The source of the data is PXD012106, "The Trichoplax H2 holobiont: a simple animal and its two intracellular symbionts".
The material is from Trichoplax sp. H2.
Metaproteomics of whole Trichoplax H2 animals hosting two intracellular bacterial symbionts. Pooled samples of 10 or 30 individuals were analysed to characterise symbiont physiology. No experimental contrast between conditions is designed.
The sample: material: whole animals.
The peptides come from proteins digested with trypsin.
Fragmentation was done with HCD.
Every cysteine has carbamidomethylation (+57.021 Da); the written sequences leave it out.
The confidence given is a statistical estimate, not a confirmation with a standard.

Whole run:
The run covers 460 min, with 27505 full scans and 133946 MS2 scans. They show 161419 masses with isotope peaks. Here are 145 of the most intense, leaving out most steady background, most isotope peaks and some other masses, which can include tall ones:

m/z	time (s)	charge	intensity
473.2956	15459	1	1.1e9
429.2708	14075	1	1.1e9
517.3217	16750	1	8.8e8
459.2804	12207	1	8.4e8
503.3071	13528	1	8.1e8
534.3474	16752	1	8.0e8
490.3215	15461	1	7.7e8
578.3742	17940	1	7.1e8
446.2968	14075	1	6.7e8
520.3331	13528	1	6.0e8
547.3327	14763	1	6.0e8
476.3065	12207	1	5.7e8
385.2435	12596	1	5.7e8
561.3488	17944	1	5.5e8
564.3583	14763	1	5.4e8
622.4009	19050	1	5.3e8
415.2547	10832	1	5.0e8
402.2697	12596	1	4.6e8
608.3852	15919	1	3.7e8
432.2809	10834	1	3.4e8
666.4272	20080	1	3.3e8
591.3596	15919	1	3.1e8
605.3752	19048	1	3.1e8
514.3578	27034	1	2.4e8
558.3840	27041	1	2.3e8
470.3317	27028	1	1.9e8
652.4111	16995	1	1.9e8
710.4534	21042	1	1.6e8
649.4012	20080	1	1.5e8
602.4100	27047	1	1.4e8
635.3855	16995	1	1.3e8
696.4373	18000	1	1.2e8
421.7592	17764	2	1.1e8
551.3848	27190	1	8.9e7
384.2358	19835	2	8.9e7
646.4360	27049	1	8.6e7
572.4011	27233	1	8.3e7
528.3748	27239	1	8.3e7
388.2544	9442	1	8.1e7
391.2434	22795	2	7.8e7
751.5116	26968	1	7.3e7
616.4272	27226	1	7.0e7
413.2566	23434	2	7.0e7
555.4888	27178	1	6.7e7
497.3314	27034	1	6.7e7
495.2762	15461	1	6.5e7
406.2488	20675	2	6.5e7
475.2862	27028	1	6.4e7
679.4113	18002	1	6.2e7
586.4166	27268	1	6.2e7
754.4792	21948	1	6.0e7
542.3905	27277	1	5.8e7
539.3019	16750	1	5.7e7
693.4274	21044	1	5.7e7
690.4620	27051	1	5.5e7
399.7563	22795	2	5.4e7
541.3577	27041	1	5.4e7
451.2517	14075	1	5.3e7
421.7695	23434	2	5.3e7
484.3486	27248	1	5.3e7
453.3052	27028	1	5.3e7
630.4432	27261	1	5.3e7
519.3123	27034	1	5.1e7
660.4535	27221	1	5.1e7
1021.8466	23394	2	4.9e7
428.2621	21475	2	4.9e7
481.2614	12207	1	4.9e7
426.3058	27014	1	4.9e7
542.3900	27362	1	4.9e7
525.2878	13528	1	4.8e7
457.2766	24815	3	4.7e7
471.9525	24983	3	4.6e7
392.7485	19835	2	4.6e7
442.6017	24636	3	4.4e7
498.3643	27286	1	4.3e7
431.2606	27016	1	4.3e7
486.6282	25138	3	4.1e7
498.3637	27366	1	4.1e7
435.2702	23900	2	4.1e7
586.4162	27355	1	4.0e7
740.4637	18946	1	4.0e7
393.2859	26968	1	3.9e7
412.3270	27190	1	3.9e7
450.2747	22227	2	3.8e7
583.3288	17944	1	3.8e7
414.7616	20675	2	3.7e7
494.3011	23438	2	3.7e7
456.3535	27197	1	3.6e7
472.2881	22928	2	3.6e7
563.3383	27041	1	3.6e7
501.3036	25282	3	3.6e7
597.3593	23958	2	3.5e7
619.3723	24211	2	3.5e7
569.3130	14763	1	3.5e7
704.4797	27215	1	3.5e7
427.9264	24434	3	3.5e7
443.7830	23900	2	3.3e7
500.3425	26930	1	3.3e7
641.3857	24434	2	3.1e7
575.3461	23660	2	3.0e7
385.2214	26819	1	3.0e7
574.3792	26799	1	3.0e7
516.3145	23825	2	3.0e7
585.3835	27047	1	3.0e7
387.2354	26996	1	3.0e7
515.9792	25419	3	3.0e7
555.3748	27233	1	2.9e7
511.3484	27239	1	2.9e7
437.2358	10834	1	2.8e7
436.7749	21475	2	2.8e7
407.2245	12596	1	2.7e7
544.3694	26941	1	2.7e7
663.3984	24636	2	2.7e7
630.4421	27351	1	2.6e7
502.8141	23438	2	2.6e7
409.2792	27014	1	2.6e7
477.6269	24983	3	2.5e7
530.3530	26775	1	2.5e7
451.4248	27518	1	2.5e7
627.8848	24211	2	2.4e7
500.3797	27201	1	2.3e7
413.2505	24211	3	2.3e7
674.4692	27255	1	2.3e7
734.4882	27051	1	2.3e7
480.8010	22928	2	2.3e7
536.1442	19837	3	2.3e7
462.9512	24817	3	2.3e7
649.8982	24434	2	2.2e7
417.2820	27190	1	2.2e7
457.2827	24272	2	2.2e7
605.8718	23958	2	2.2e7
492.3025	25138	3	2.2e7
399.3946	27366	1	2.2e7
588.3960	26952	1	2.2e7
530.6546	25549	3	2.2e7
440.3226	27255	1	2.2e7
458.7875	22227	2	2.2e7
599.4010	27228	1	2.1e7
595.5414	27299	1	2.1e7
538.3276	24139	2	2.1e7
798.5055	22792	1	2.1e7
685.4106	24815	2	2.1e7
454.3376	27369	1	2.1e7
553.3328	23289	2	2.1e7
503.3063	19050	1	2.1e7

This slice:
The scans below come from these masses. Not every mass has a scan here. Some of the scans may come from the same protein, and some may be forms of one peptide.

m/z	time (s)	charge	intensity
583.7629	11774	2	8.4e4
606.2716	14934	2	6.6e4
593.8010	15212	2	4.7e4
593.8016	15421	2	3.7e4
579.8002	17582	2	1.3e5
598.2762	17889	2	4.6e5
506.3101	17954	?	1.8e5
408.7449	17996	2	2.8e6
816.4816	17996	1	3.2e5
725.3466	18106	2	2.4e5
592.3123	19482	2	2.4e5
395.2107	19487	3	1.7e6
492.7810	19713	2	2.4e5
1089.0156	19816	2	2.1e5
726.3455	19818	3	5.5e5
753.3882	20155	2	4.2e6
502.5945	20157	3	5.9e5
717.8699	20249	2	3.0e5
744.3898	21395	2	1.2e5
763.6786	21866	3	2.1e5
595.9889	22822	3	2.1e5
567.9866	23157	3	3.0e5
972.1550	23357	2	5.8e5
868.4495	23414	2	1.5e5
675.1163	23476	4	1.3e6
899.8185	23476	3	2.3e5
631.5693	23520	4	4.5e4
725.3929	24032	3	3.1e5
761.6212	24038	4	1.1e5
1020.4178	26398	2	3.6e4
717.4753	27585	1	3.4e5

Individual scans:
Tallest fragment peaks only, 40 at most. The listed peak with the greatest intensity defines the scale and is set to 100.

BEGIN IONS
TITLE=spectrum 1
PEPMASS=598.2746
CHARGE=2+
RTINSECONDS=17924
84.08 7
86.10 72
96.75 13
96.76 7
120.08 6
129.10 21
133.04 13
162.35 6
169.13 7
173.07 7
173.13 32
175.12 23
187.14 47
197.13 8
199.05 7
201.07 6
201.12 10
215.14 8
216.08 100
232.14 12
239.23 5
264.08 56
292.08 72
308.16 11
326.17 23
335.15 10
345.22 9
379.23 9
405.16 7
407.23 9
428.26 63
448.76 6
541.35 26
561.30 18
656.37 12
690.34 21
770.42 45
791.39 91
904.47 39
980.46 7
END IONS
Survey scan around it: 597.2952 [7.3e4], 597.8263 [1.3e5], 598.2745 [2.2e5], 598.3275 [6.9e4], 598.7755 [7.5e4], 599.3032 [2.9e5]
Annotation: 86.10 imm. L/I, 133.04 a1, 175.12 y1, 187.14 internal IT-CO, 197.13 internal IT-H2O, 215.14 internal IT, 264.08 a2, 292.08 b2, 345.22 y3, 405.16 b3, 561.30 y5, 690.34 y6, 791.39 y7, 904.47 y8
Proposed peptide: CMITESEGIR - 0.99

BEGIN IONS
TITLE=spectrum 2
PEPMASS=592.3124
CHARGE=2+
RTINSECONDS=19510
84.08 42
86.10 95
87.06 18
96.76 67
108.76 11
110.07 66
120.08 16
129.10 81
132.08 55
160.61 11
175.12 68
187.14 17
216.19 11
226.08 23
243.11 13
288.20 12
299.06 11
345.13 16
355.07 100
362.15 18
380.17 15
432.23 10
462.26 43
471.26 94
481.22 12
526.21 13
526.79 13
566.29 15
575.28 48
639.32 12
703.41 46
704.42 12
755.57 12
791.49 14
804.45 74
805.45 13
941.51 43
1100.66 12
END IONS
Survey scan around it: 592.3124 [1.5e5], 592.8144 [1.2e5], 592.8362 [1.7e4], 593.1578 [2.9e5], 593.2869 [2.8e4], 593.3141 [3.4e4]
Annotation: 86.10 imm. L/I, 87.06 a1, 110.07 imm. H, 175.12 y1, 226.08 b2-NH3, 243.11 b2, 288.20 y2, 362.15 b3-H2O, 380.17 b3, 462.26 y8-H2O²⁺, 471.26 y8²⁺, 703.41 y6, 804.45 y7, 941.51 y8
Proposed peptide: NQHTNTSLIR - 0.99

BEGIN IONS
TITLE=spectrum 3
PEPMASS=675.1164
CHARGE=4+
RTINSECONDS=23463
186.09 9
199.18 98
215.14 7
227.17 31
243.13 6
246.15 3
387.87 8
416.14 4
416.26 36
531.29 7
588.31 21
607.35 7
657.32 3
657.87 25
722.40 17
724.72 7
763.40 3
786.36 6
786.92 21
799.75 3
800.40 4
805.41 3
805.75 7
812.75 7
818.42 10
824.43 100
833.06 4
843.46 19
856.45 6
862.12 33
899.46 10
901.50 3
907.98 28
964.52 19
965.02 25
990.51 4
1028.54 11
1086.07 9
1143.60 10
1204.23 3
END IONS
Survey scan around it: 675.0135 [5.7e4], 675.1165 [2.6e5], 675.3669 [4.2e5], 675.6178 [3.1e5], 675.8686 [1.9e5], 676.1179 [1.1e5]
Annotation: 186.09 internal GQ, 199.18 a2, 215.14 internal IE-CO, 227.17 b2, 243.13 internal IE, 246.15 y2, 416.14 internal GQDD, 416.26 y4, 531.29 y5, 588.31 y6, 607.35 y12²⁺, 657.87 y13²⁺, 722.40 y14²⁺, 786.92 y15²⁺, 805.41 y22³⁺, 805.75 y22³⁺ 13C, 824.43 y23³⁺, 843.46 y16²⁺, 862.12 y24³⁺, 899.46 y17-NH3²⁺, 901.50 y9, 907.98 y17²⁺, 964.52 y18²⁺, 965.02 y18²⁺ 13C, 990.51 b18-NH3²⁺, 1086.07 y20²⁺, 1143.60 y21²⁺
Proposed peptide: ILGQDDKIELEETGRVLSIGDGIAR - 0.99

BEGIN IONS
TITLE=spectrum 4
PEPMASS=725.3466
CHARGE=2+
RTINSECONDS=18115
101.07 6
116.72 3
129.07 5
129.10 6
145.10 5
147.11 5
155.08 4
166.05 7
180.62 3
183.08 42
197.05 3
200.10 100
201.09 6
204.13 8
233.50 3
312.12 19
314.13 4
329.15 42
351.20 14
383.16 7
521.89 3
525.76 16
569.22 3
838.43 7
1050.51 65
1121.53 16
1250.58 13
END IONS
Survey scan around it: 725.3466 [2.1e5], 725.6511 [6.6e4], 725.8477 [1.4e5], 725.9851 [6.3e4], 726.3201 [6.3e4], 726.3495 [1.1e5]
Annotation: 101.07 imm. Q, 129.10 y1-H2O, 147.11 y1, 183.08 b2-NH3, 200.10 b2, 201.09 internal EA, 204.13 y2, 312.12 b3-NH3, 314.13 internal PDT, 329.15 b3, 351.20 y3, 383.16 b4-NH3, 525.76 y10²⁺, 838.43 y8, 1050.51 y10, 1250.58 y12
Proposed peptide: AQEAPDTGDTIFGK - 0.99

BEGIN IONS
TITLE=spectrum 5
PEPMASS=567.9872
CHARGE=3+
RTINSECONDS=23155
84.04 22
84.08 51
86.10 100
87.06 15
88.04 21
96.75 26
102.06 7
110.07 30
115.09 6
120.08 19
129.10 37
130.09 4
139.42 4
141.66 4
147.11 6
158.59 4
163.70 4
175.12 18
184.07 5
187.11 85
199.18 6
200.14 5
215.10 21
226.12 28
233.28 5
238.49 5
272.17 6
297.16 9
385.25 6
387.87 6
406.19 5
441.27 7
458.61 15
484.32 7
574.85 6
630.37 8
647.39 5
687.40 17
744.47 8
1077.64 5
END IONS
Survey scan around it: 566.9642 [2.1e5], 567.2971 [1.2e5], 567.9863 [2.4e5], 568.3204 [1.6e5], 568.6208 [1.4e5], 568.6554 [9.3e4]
Annotation: 84.04 imm. Q-NH3, 86.10 imm. L/I, 87.06 imm. N, 88.04 a1, 110.07 imm. H, 120.08 imm. F, 175.12 y1, 187.11 a2, 215.10 b2, 226.12 internal PQ, 272.17 y2, 297.16 internal PQA, 385.25 y3, 441.27 y7²⁺, 458.61 y12³⁺, 484.32 y4, 574.85 y10²⁺, 630.37 y11-NH3²⁺, 687.40 y12²⁺, 744.47 y6, 1077.64 y9
Proposed peptide: DVNPQAPVHFLVIPR - 0.99

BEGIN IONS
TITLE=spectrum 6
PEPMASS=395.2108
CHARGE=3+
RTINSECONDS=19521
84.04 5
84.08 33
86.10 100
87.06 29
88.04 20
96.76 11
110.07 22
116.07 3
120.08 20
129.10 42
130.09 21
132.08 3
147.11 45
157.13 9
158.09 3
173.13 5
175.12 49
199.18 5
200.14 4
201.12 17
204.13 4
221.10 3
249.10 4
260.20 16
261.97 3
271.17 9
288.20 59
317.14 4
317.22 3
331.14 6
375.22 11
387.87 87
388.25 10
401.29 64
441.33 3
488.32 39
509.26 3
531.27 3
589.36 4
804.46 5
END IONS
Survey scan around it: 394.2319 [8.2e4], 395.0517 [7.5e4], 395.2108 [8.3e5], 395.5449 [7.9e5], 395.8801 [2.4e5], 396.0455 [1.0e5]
The same neutral mass as scan 2, at another charge and at about the same time. Recurring here: that scan's y1, y2 and y7.
Annotation: 84.04 imm. Q-NH3, 86.10 imm. L/I, 87.06 a1, 110.07 imm. H, 158.09 y1-NH3, 173.13 internal SL-CO, 175.12 y1, 201.12 internal SL, 271.17 y2-NH3, 288.20 y2, 401.29 y3, 488.32 y4, 589.36 y5, 804.46 y7
Proposed peptide: NQHTNTSLIR - 0.99

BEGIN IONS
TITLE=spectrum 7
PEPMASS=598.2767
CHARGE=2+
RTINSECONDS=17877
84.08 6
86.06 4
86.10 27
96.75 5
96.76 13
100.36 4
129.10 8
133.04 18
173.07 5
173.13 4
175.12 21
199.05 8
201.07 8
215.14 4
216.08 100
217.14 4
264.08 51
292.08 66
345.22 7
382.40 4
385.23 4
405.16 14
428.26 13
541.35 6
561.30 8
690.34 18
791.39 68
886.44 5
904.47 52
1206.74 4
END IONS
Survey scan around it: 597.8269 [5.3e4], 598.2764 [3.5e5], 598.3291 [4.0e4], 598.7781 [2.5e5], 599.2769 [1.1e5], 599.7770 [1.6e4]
Same precursor as scan 1. Shared peaks include that scan's b2, b3, y1, y3, y5, y6, y7 and y8.
Annotation: 86.10 imm. L/I, 133.04 a1, 175.12 y1, 215.14 internal IT, 264.08 a2, 292.08 b2, 345.22 y3, 405.16 b3, 561.30 y5, 690.34 y6, 791.39 y7, 904.47 y8
Proposed peptide: CMITESEGIR - 0.99

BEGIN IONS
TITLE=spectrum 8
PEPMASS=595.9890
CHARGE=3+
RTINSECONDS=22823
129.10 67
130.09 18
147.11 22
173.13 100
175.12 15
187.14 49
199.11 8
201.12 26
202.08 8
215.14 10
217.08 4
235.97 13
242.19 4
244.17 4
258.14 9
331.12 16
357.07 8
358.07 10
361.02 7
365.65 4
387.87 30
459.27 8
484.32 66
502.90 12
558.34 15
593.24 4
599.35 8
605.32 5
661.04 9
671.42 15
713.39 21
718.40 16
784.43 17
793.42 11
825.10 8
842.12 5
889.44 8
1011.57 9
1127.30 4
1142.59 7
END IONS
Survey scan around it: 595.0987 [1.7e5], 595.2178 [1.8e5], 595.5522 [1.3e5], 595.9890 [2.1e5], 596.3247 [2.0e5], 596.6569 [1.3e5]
Annotation: 173.13 a2, 175.12 y1, 201.12 b2, 242.19 internal LK, 484.32 y4, 599.35 y5, 713.39 y6, 784.43 y7, 793.42 y14²⁺, 889.44 b8, 1011.57 y9, 1142.59 y10
Proposed peptide: SLSDLKMNIANDPVLR - 0.99

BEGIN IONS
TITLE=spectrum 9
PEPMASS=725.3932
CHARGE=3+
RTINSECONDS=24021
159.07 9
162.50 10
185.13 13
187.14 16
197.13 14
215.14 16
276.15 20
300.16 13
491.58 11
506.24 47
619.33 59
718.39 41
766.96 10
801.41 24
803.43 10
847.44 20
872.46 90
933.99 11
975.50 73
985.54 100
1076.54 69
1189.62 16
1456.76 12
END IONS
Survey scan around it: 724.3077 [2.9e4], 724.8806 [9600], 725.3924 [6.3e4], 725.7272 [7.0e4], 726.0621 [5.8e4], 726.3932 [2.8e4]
Annotation: no ion series assigned
Proposed peptide: unknown

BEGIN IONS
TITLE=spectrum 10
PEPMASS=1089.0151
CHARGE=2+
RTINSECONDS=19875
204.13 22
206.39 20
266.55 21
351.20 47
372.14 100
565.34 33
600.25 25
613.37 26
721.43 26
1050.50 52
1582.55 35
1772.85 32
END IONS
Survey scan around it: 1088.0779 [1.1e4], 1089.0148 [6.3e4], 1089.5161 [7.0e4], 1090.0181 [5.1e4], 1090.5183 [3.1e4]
Compared with scan 4, this peptide measures about 727.34 Da heavier. The peaks in common include that scan's y2, y3 and y10.
Annotation: 204.13 y2, 351.20 y3, 372.14 b3, 565.34 y5, 600.25 b5, 1050.50 y10
Proposed peptide: (ac)-AEEVEKAQEAPDTGDTIFGK - 0.90

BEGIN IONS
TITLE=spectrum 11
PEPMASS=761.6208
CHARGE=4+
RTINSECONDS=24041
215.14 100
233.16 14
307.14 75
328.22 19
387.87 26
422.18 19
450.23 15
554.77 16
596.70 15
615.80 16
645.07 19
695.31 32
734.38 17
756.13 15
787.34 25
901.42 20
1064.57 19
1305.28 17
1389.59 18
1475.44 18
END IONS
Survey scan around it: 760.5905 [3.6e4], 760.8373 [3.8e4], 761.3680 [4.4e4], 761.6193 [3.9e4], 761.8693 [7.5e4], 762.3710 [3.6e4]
Annotation: 215.14 b2, 307.14 y2, 328.22 b3, 422.18 y3, 695.31 y11²⁺, 787.34 y6, 1064.57 b10, 1389.59 y11
Proposed peptide: TLLVVSHDQAFLDDVCTDIIHLDDCK at M+1 - 0.90

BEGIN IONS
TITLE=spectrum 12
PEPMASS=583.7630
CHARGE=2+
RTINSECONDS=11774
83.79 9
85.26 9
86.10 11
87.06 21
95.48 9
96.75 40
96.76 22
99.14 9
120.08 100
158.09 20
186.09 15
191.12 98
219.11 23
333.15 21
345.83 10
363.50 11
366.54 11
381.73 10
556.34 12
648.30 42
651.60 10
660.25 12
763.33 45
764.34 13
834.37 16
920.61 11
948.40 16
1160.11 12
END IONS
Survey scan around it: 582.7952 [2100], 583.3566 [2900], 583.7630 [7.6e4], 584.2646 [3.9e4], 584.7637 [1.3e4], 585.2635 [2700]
Annotation: 87.06 imm. N, 120.08 imm. F, 158.09 y1-NH3, 186.09 internal NA, 191.12 a2, 219.11 b2, 333.15 b3, 648.30 y6, 763.33 y7, 834.37 y8, 948.40 y9
Proposed peptide: AFNADGSQNSR - 0.90

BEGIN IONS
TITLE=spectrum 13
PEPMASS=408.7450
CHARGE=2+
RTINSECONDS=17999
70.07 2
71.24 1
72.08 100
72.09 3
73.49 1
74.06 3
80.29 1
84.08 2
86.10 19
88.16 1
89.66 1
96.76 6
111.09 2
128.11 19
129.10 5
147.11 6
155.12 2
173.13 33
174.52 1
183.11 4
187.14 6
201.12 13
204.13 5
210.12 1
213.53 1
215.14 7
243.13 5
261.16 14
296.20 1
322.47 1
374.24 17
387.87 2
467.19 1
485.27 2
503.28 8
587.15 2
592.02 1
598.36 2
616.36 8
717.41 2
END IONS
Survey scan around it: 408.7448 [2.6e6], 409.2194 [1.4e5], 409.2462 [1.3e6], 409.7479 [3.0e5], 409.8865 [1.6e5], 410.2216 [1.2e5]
Annotation: 72.08 imm. V, 74.06 imm. T, 84.08 imm. K-NH3, 86.10 imm. L/I, 129.10 y1-H2O, 147.11 y1, 173.13 a2, 183.11 b2-H2O, 187.14 internal TL-CO, 201.12 b2, 204.13 y2, 215.14 internal TL, 243.13 internal LE, 261.16 y3, 296.20 b3-H2O, 374.24 y4, 485.27 y5-H2O, 503.28 y5, 598.36 y6-H2O, 616.36 y6, 717.41 y7
Proposed peptide: VTLELGGK - 0.95

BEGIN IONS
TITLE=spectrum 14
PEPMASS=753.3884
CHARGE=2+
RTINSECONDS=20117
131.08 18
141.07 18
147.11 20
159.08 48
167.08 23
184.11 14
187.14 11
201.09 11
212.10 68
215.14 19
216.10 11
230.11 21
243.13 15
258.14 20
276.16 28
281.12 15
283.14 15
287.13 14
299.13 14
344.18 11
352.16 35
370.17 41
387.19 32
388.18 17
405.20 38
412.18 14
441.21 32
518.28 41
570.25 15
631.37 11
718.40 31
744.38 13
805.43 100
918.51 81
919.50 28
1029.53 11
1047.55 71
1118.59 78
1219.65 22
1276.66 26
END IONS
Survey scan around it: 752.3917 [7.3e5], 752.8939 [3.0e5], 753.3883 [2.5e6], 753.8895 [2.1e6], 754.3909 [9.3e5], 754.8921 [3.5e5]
Annotation: 131.08 a2, 141.07 b2-H2O, 147.11 y1, 159.08 b2, 201.09 internal AE, 212.10 b3-H2O, 215.14 internal EI-CO, 216.10 internal SAG, 230.11 b3, 243.13 internal EI, 258.14 y2-H2O, 276.16 y2, 287.13 b4, 370.17 b5-H2O, 387.19 y3-H2O, 388.18 b5, 405.20 y3, 441.21 b6-H2O, 518.28 y4, 570.25 b7-H2O, 631.37 y5, 718.40 y6, 744.38 prec-H2O²⁺, 805.43 y7, 918.51 y8, 1047.55 y9, 1118.59 y10, 1219.65 y11, 1276.66 y12
Proposed peptide: ASAGTAEISSIIEEK - 0.99

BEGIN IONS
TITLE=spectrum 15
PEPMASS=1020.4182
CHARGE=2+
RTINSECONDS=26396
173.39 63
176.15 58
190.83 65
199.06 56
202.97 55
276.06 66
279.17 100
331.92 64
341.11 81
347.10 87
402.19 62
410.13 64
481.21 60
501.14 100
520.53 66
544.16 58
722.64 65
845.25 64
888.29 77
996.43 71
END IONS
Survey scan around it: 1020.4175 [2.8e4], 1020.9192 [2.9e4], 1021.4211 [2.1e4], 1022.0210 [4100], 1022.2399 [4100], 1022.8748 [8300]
Annotation: 279.17 y2, 341.11 b4, 347.10 internal CDA, 501.14 b5, 888.29 b8
Proposed peptide: (pyro)-QGGDCVQCLVEWCDAFL - 0.90

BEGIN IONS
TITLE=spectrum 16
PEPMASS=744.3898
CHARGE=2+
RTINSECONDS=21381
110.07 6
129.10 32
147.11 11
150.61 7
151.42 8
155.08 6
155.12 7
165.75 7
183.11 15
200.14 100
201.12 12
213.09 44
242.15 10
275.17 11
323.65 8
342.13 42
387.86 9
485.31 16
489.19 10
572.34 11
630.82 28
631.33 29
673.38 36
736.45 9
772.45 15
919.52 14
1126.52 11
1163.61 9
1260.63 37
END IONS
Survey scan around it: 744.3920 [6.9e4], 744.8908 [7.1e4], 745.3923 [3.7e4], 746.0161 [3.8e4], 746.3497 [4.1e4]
Annotation: 129.10 y1-H2O, 147.11 y1, 183.11 internal VT-H2O, 200.14 a2, 201.12 internal VT, 213.09 internal PD, 242.15 internal LAG, 275.17 y3, 342.13 internal PDE, 485.31 y5, 572.34 y6, 630.82 y12²⁺, 631.33 y12²⁺ 13C, 673.38 y7, 772.45 y8, 919.52 y9, 1163.61 y11, 1260.63 y12
Proposed peptide: NLPDEFVTSPLAGK - 0.99

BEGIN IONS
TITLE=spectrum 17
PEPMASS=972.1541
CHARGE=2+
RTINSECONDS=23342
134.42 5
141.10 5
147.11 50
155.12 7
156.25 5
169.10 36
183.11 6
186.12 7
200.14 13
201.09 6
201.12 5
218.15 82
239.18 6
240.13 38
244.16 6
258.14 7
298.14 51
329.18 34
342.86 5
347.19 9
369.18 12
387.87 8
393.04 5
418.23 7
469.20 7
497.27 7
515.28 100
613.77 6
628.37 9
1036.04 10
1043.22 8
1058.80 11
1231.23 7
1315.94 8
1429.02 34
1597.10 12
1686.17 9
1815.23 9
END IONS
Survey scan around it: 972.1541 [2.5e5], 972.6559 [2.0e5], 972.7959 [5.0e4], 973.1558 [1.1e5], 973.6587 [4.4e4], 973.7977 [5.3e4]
Annotation: no ion series assigned
Proposed peptide: unknown

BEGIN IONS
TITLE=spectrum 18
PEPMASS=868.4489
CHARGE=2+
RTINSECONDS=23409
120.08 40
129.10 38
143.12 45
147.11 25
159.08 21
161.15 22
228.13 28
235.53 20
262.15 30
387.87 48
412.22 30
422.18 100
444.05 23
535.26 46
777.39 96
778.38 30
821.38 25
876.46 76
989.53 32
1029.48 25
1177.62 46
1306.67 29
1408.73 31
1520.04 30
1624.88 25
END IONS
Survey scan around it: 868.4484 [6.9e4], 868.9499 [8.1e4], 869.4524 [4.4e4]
Annotation: 143.12 a2, 159.08 internal GT, 228.13 b3, 262.15 y2, 412.22 b5-H2O, 422.18 y3, 535.26 y4, 777.39 y6, 876.46 y7, 1177.62 y10, 1306.67 y11
Proposed peptide: GLGTTESTLVEIICSR - 0.99

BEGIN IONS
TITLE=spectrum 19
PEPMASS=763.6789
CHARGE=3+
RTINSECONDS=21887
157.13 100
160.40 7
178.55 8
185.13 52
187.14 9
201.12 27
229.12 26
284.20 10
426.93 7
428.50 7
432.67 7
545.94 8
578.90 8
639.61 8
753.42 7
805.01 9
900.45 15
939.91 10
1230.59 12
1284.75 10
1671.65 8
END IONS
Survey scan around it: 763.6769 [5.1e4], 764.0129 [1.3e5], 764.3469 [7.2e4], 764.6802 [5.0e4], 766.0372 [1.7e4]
Annotation: 157.13 a2, 185.13 b2, 201.12 internal IS, 229.12 internal VE, 284.20 b3, 900.45 y7, 1230.59 y10
Proposed peptide: AIVEADTDEDGCISFDEFKK - 0.60

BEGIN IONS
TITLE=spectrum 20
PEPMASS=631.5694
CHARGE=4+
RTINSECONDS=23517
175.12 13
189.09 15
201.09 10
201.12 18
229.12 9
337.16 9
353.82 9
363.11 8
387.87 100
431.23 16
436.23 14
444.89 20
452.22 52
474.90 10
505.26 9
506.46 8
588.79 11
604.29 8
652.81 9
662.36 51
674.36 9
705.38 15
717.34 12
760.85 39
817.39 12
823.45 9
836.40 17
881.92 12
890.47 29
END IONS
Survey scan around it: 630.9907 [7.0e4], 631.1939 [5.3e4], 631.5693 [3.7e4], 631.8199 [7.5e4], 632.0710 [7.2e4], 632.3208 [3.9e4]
Annotation: 175.12 y1, 201.12 internal LS, 229.12 internal VE, 431.23 y4, 452.22 b4, 652.81 y11²⁺, 662.36 b6, 674.36 y6, 717.34 y12²⁺, 760.85 y13²⁺, 817.39 y14²⁺, 881.92 y15²⁺, 890.47 b8
Proposed peptide: HSNLPLVELSEEEQMIKDNAAR - 0.90

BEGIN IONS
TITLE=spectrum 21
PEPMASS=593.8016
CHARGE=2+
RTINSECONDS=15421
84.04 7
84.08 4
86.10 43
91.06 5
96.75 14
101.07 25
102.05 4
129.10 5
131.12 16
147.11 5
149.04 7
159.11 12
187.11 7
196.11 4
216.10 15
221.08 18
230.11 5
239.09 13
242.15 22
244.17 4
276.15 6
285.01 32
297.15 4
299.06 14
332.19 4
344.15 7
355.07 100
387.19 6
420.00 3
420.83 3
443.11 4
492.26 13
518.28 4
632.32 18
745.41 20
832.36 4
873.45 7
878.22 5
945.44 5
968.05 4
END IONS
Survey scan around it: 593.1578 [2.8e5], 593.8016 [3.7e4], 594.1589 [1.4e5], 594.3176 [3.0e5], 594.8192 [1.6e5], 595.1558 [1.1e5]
Annotation: 84.04 imm. E-H2O, 84.08 imm. K-NH3, 86.10 imm. L/I, 101.07 imm. Q, 102.05 imm. E, 129.10 y1-H2O, 147.11 y1, 242.15 b2, 244.17 y2, 832.36 y7, 945.44 y8
Proposed peptide: LQLDTEENPK - 0.90

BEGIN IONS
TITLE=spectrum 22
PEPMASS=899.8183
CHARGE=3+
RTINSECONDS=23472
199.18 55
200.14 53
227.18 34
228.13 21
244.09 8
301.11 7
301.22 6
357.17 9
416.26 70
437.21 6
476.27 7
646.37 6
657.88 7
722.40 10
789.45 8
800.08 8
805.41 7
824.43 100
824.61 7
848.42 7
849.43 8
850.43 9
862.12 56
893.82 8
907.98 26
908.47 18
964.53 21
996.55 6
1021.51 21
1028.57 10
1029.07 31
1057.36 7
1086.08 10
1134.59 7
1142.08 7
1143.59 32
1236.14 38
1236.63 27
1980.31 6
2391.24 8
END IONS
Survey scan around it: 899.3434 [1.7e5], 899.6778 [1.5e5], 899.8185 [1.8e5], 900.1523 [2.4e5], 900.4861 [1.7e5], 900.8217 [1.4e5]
Same neutral mass as scan 3, at another charge and at about the same time. Shared peaks include that scan's y14²⁺, y17²⁺, y18²⁺, y20²⁺, y21²⁺, y22³⁺, y23³⁺ and y24³⁺.
Annotation: 199.18 a2, 227.18 b2, 244.09 internal QD, 301.11 internal GQD, 357.17 internal DGIA, 416.26 y4, 657.88 y13²⁺, 722.40 y14²⁺, 805.41 y22³⁺, 824.43 y23³⁺, 849.43 b15²⁺, 862.12 y24³⁺, 893.82 prec-H2O³⁺, 907.98 y17²⁺, 964.53 y18²⁺, 1028.57 y19²⁺, 1086.08 y20²⁺, 1134.59 y21-H2O²⁺, 1143.59 y21²⁺, 1236.14 y23²⁺, 1236.63 b11-H2O
Proposed peptide: ILGQDDKIELEETGRVLSIGDGIAR - 0.90

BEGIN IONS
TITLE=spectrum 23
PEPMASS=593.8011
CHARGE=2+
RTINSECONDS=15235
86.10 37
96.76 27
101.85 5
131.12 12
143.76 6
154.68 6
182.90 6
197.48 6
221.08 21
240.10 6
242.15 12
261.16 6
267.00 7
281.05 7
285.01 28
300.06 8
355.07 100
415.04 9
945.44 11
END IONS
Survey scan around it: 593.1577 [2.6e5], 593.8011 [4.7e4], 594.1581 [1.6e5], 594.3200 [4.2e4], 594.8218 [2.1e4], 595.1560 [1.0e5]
Annotation: 86.10 imm. L/I, 242.15 b2, 945.44 y8
Proposed peptide: LQLDTEENPK - 0.60

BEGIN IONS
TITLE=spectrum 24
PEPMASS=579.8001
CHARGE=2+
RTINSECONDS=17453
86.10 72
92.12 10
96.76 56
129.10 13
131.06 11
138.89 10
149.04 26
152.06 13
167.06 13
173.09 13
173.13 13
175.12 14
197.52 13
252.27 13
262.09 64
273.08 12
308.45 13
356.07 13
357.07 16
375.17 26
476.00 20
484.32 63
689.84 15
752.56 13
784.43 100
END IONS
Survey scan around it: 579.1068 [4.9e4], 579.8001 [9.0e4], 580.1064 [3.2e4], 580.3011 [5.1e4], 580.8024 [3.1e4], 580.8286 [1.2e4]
Relative to scan 8, this peptide measures about 627.36 Da lighter. Shared peaks include that scan's y1, y4 and y7. Moved by the same mass: scan 8's b8 to 262.09 (b2 here).
Annotation: 86.10 imm. L/I, 175.12 y1, 262.09 b2, 375.17 b3, 484.32 y4, 784.43 y7
Proposed peptide: M(ox)NIANDPVLR - 0.90

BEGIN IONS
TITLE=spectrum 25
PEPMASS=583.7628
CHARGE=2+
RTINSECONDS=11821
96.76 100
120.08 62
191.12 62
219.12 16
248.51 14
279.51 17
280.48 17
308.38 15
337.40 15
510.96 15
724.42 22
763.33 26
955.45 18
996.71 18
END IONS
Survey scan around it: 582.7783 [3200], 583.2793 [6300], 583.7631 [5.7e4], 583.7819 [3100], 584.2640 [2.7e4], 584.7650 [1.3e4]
Annotation: 120.08 imm. F, 191.12 a2, 219.12 b2, 763.33 y7
Proposed peptide: AFNADGSQNSR - 0.60

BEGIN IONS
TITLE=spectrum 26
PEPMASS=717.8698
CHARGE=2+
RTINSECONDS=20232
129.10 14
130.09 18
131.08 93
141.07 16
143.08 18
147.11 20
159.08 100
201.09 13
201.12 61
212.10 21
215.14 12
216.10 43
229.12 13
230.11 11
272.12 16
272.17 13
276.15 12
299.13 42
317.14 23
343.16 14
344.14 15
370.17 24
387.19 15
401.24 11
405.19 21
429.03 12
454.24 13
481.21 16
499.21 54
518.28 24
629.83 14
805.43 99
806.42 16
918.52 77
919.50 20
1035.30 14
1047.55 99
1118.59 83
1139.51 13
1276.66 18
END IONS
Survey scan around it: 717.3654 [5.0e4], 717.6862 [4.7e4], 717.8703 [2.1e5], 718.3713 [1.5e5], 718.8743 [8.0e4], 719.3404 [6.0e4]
Against scan 14, the neutral mass is about 71.04 Da lighter. The peaks in common include scan 14's y1, y2, y3, y4, y7, y9, y10 and y12. Moved by the same mass: that scan's b3 to 159.08 (b2 here), b4 to 216.10 (b3 here), b5 to 317.14 (b4 here).
Annotation: 129.10 y1-H2O, 130.09 y1-NH3, 131.08 a2, 141.07 b2-H2O, 147.11 y1, 159.08 b2, 201.09 internal AE, 201.12 internal IS, 212.10 internal AGT-H2O, 216.10 b3, 230.11 internal AGT, 276.15 y2, 299.13 b4-H2O, 317.14 b4, 370.17 b5-H2O, 387.19 y3-H2O, 401.24 internal ISSI, 405.19 y3, 499.21 b6-H2O, 518.28 y4, 629.83 y12-H2O²⁺, 805.43 y7, 1047.55 y9, 1118.59 y10, 1276.66 y12
Proposed peptide: SAGTAEISSIIEEK - 0.99

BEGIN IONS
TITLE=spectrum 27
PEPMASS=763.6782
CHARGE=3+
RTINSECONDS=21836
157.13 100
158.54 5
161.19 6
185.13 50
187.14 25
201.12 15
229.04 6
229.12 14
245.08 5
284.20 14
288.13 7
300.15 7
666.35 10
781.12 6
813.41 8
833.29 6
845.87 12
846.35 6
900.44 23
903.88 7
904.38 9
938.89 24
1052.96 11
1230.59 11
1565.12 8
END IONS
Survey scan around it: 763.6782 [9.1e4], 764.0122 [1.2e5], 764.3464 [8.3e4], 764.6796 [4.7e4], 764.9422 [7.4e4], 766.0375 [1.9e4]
Annotation: 157.13 a2, 185.13 b2, 201.12 internal IS, 229.12 internal VE, 245.08 internal DE, 284.20 b3, 300.15 internal VEA, 666.35 y5, 813.41 y6, 845.87 y14²⁺, 900.44 y7, 938.89 y16²⁺, 1052.96 y18²⁺, 1230.59 y10
Proposed peptide: AIVEADTDEDGCISFDEFKK - 0.90

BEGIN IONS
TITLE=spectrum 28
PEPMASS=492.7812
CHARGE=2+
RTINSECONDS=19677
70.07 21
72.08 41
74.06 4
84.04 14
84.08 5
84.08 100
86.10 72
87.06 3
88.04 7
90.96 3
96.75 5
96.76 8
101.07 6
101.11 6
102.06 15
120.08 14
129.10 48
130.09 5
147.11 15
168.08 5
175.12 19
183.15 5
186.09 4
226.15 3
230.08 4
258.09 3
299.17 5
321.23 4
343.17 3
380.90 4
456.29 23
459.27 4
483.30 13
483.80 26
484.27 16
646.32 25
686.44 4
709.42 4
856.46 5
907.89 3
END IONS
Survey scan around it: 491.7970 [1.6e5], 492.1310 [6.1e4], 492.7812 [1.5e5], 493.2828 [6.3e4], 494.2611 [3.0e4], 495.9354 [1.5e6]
Annotation: 70.07 imm. P, 84.04 imm. E-H2O, 84.08 imm. K-NH3, 86.10 imm. L/I, 101.11 a1, 102.06 imm. E, 129.10 y1-H2O, 130.09 y1-NH3, 147.11 y1, 226.15 b2, 321.23 b3-H2O, 484.27 prec-NH3²⁺, 646.32 y5, 856.46 y7
Proposed peptide: KPIPCLEK - 0.90

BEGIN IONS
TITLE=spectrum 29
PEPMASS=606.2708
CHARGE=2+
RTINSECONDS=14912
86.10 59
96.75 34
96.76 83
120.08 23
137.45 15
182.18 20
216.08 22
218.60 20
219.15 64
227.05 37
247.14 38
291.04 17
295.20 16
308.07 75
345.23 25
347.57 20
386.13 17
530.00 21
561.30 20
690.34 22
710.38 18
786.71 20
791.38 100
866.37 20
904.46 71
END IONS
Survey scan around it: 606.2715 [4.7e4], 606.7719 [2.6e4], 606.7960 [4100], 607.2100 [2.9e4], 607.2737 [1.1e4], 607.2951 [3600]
Compared with scan 7, the neutral mass is about 15.99 Da heavier. Recurring here: scan 7's y3, y5, y6, y7 and y8. Shifted by that mass: scan 7's b2 to 308.07.
Annotation: 86.10 imm. L/I, 308.07 b2, 345.23 y3, 561.30 y5, 690.34 y6, 791.38 y7, 904.46 y8
Proposed peptide: CM(ox)ITESEGIR - 0.98

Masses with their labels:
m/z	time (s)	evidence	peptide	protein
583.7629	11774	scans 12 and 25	AFNADGSQNSR	Uncharacterized protein (B3SE08)
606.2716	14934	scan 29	CM(ox)ITESEGIR	Uncharacterized protein (B3SE08)
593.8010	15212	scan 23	LQLDTEENPK (uncertain)	CARD domain-containing protein (B3S616), if the peptide is right
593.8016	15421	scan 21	LQLDTEENPK	CARD domain-containing protein (B3S616)
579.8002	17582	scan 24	M(ox)NIANDPVLR	Uncharacterized protein (B3SE08)
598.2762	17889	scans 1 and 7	CMITESEGIR	Uncharacterized protein (B3SE08)
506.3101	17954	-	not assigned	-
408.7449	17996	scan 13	VTLELGGK	Aldehyde dehydrogenase domain-containing protein (B3RSM8)
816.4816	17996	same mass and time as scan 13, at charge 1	VTLELGGK	Aldehyde dehydrogenase domain-containing protein (B3RSM8)
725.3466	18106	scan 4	AQEAPDTGDTIFGK	HIT domain-containing protein (B3RU19)
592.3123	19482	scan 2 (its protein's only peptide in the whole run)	NQHTNTSLIR	Large ribosomal subunit protein eL33 (B3RTX8) (rests on one peptide)
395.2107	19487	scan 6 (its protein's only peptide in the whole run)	NQHTNTSLIR	Large ribosomal subunit protein eL33 (B3RTX8) (rests on one peptide)
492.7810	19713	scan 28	KPIPCLEK	HIT domain-containing protein (B3RU19)
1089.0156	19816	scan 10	(ac)-AEEVEKAQEAPDTGDTIFGK	HIT domain-containing protein (B3RU19)
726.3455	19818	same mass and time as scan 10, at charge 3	(ac)-AEEVEKAQEAPDTGDTIFGK	HIT domain-containing protein (B3RU19)
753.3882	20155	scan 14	ASAGTAEISSIIEEK	ATPase F1/V1/A1 complex alpha/beta subunit N-terminal domain-containing protein (B3SF47)
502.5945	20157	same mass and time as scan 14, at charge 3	ASAGTAEISSIIEEK	ATPase F1/V1/A1 complex alpha/beta subunit N-terminal domain-containing protein (B3SF47)
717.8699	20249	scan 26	SAGTAEISSIIEEK	ATPase F1/V1/A1 complex alpha/beta subunit N-terminal domain-containing protein (B3SF47)
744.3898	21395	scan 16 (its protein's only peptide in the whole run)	NLPDEFVTSPLAGK	PX domain-containing protein (B3RPT3) (rests on one peptide)
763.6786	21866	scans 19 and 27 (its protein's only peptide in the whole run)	AIVEADTDEDGCISFDEFKK	EF-hand domain-containing protein (B3SCR0) (rests on one peptide)
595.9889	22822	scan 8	SLSDLKMNIANDPVLR	Uncharacterized protein (B3SE08)
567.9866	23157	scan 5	DVNPQAPVHFLVIPR	HIT domain-containing protein (B3RU19)
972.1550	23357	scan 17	not assigned	-
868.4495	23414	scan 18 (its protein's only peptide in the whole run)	GLGTTESTLVEIICSR	Annexin (B3S9E5) (rests on one peptide)
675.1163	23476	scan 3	ILGQDDKIELEETGRVLSIGDGIAR	ATPase F1/V1/A1 complex alpha/beta subunit N-terminal domain-containing protein (B3SF47)
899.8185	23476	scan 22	ILGQDDKIELEETGRVLSIGDGIAR	ATPase F1/V1/A1 complex alpha/beta subunit N-terminal domain-containing protein (B3SF47)
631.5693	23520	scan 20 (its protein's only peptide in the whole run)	HSNLPLVELSEEEQMIKDNAAR	Short-chain specific acyl-CoA dehydrogenase, mitochondrial (B3RK78) (rests on one peptide)
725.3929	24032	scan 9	not assigned	-
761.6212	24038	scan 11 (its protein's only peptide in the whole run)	TLLVVSHDQAFLDDVCTDIIHLDDCK at M+1	ABC transporter domain-containing protein (B3RNB5) (rests on one peptide)
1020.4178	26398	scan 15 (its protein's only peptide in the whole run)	(pyro)-QGGDCVQCLVEWCDAFL	Barrier-to-autointegration factor-like protein (B3S6G9) (rests on one peptide)
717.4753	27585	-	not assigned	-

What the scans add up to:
- Scans 1, 7, 8, 12, 24 and 29: 4 peptides of Uncharacterized protein (TRIADDRAFT_62513, B3SE08, Trichoplax adhaerens). These scans cover residues 122-132, 145-160 and 366-375 of its 657 residues. Scan 25 may belong here too.
- Scans 3, 14, 22 and 26: 3 peptides of ATPase F1/V1/A1 complex alpha/beta subunit N-terminal domain-containing protein (TRIADDRAFT_9810, B3SF47, Trichoplax adhaerens). These scans cover residues 24-63 of its 75 residues.
- Scans 4, 5, 10 and 28: 4 peptides of HIT domain-containing protein (TRIADDRAFT_35755, B3RU19, Trichoplax adhaerens). These scans cover residues 2-21 and 43-65 of its 126 residues.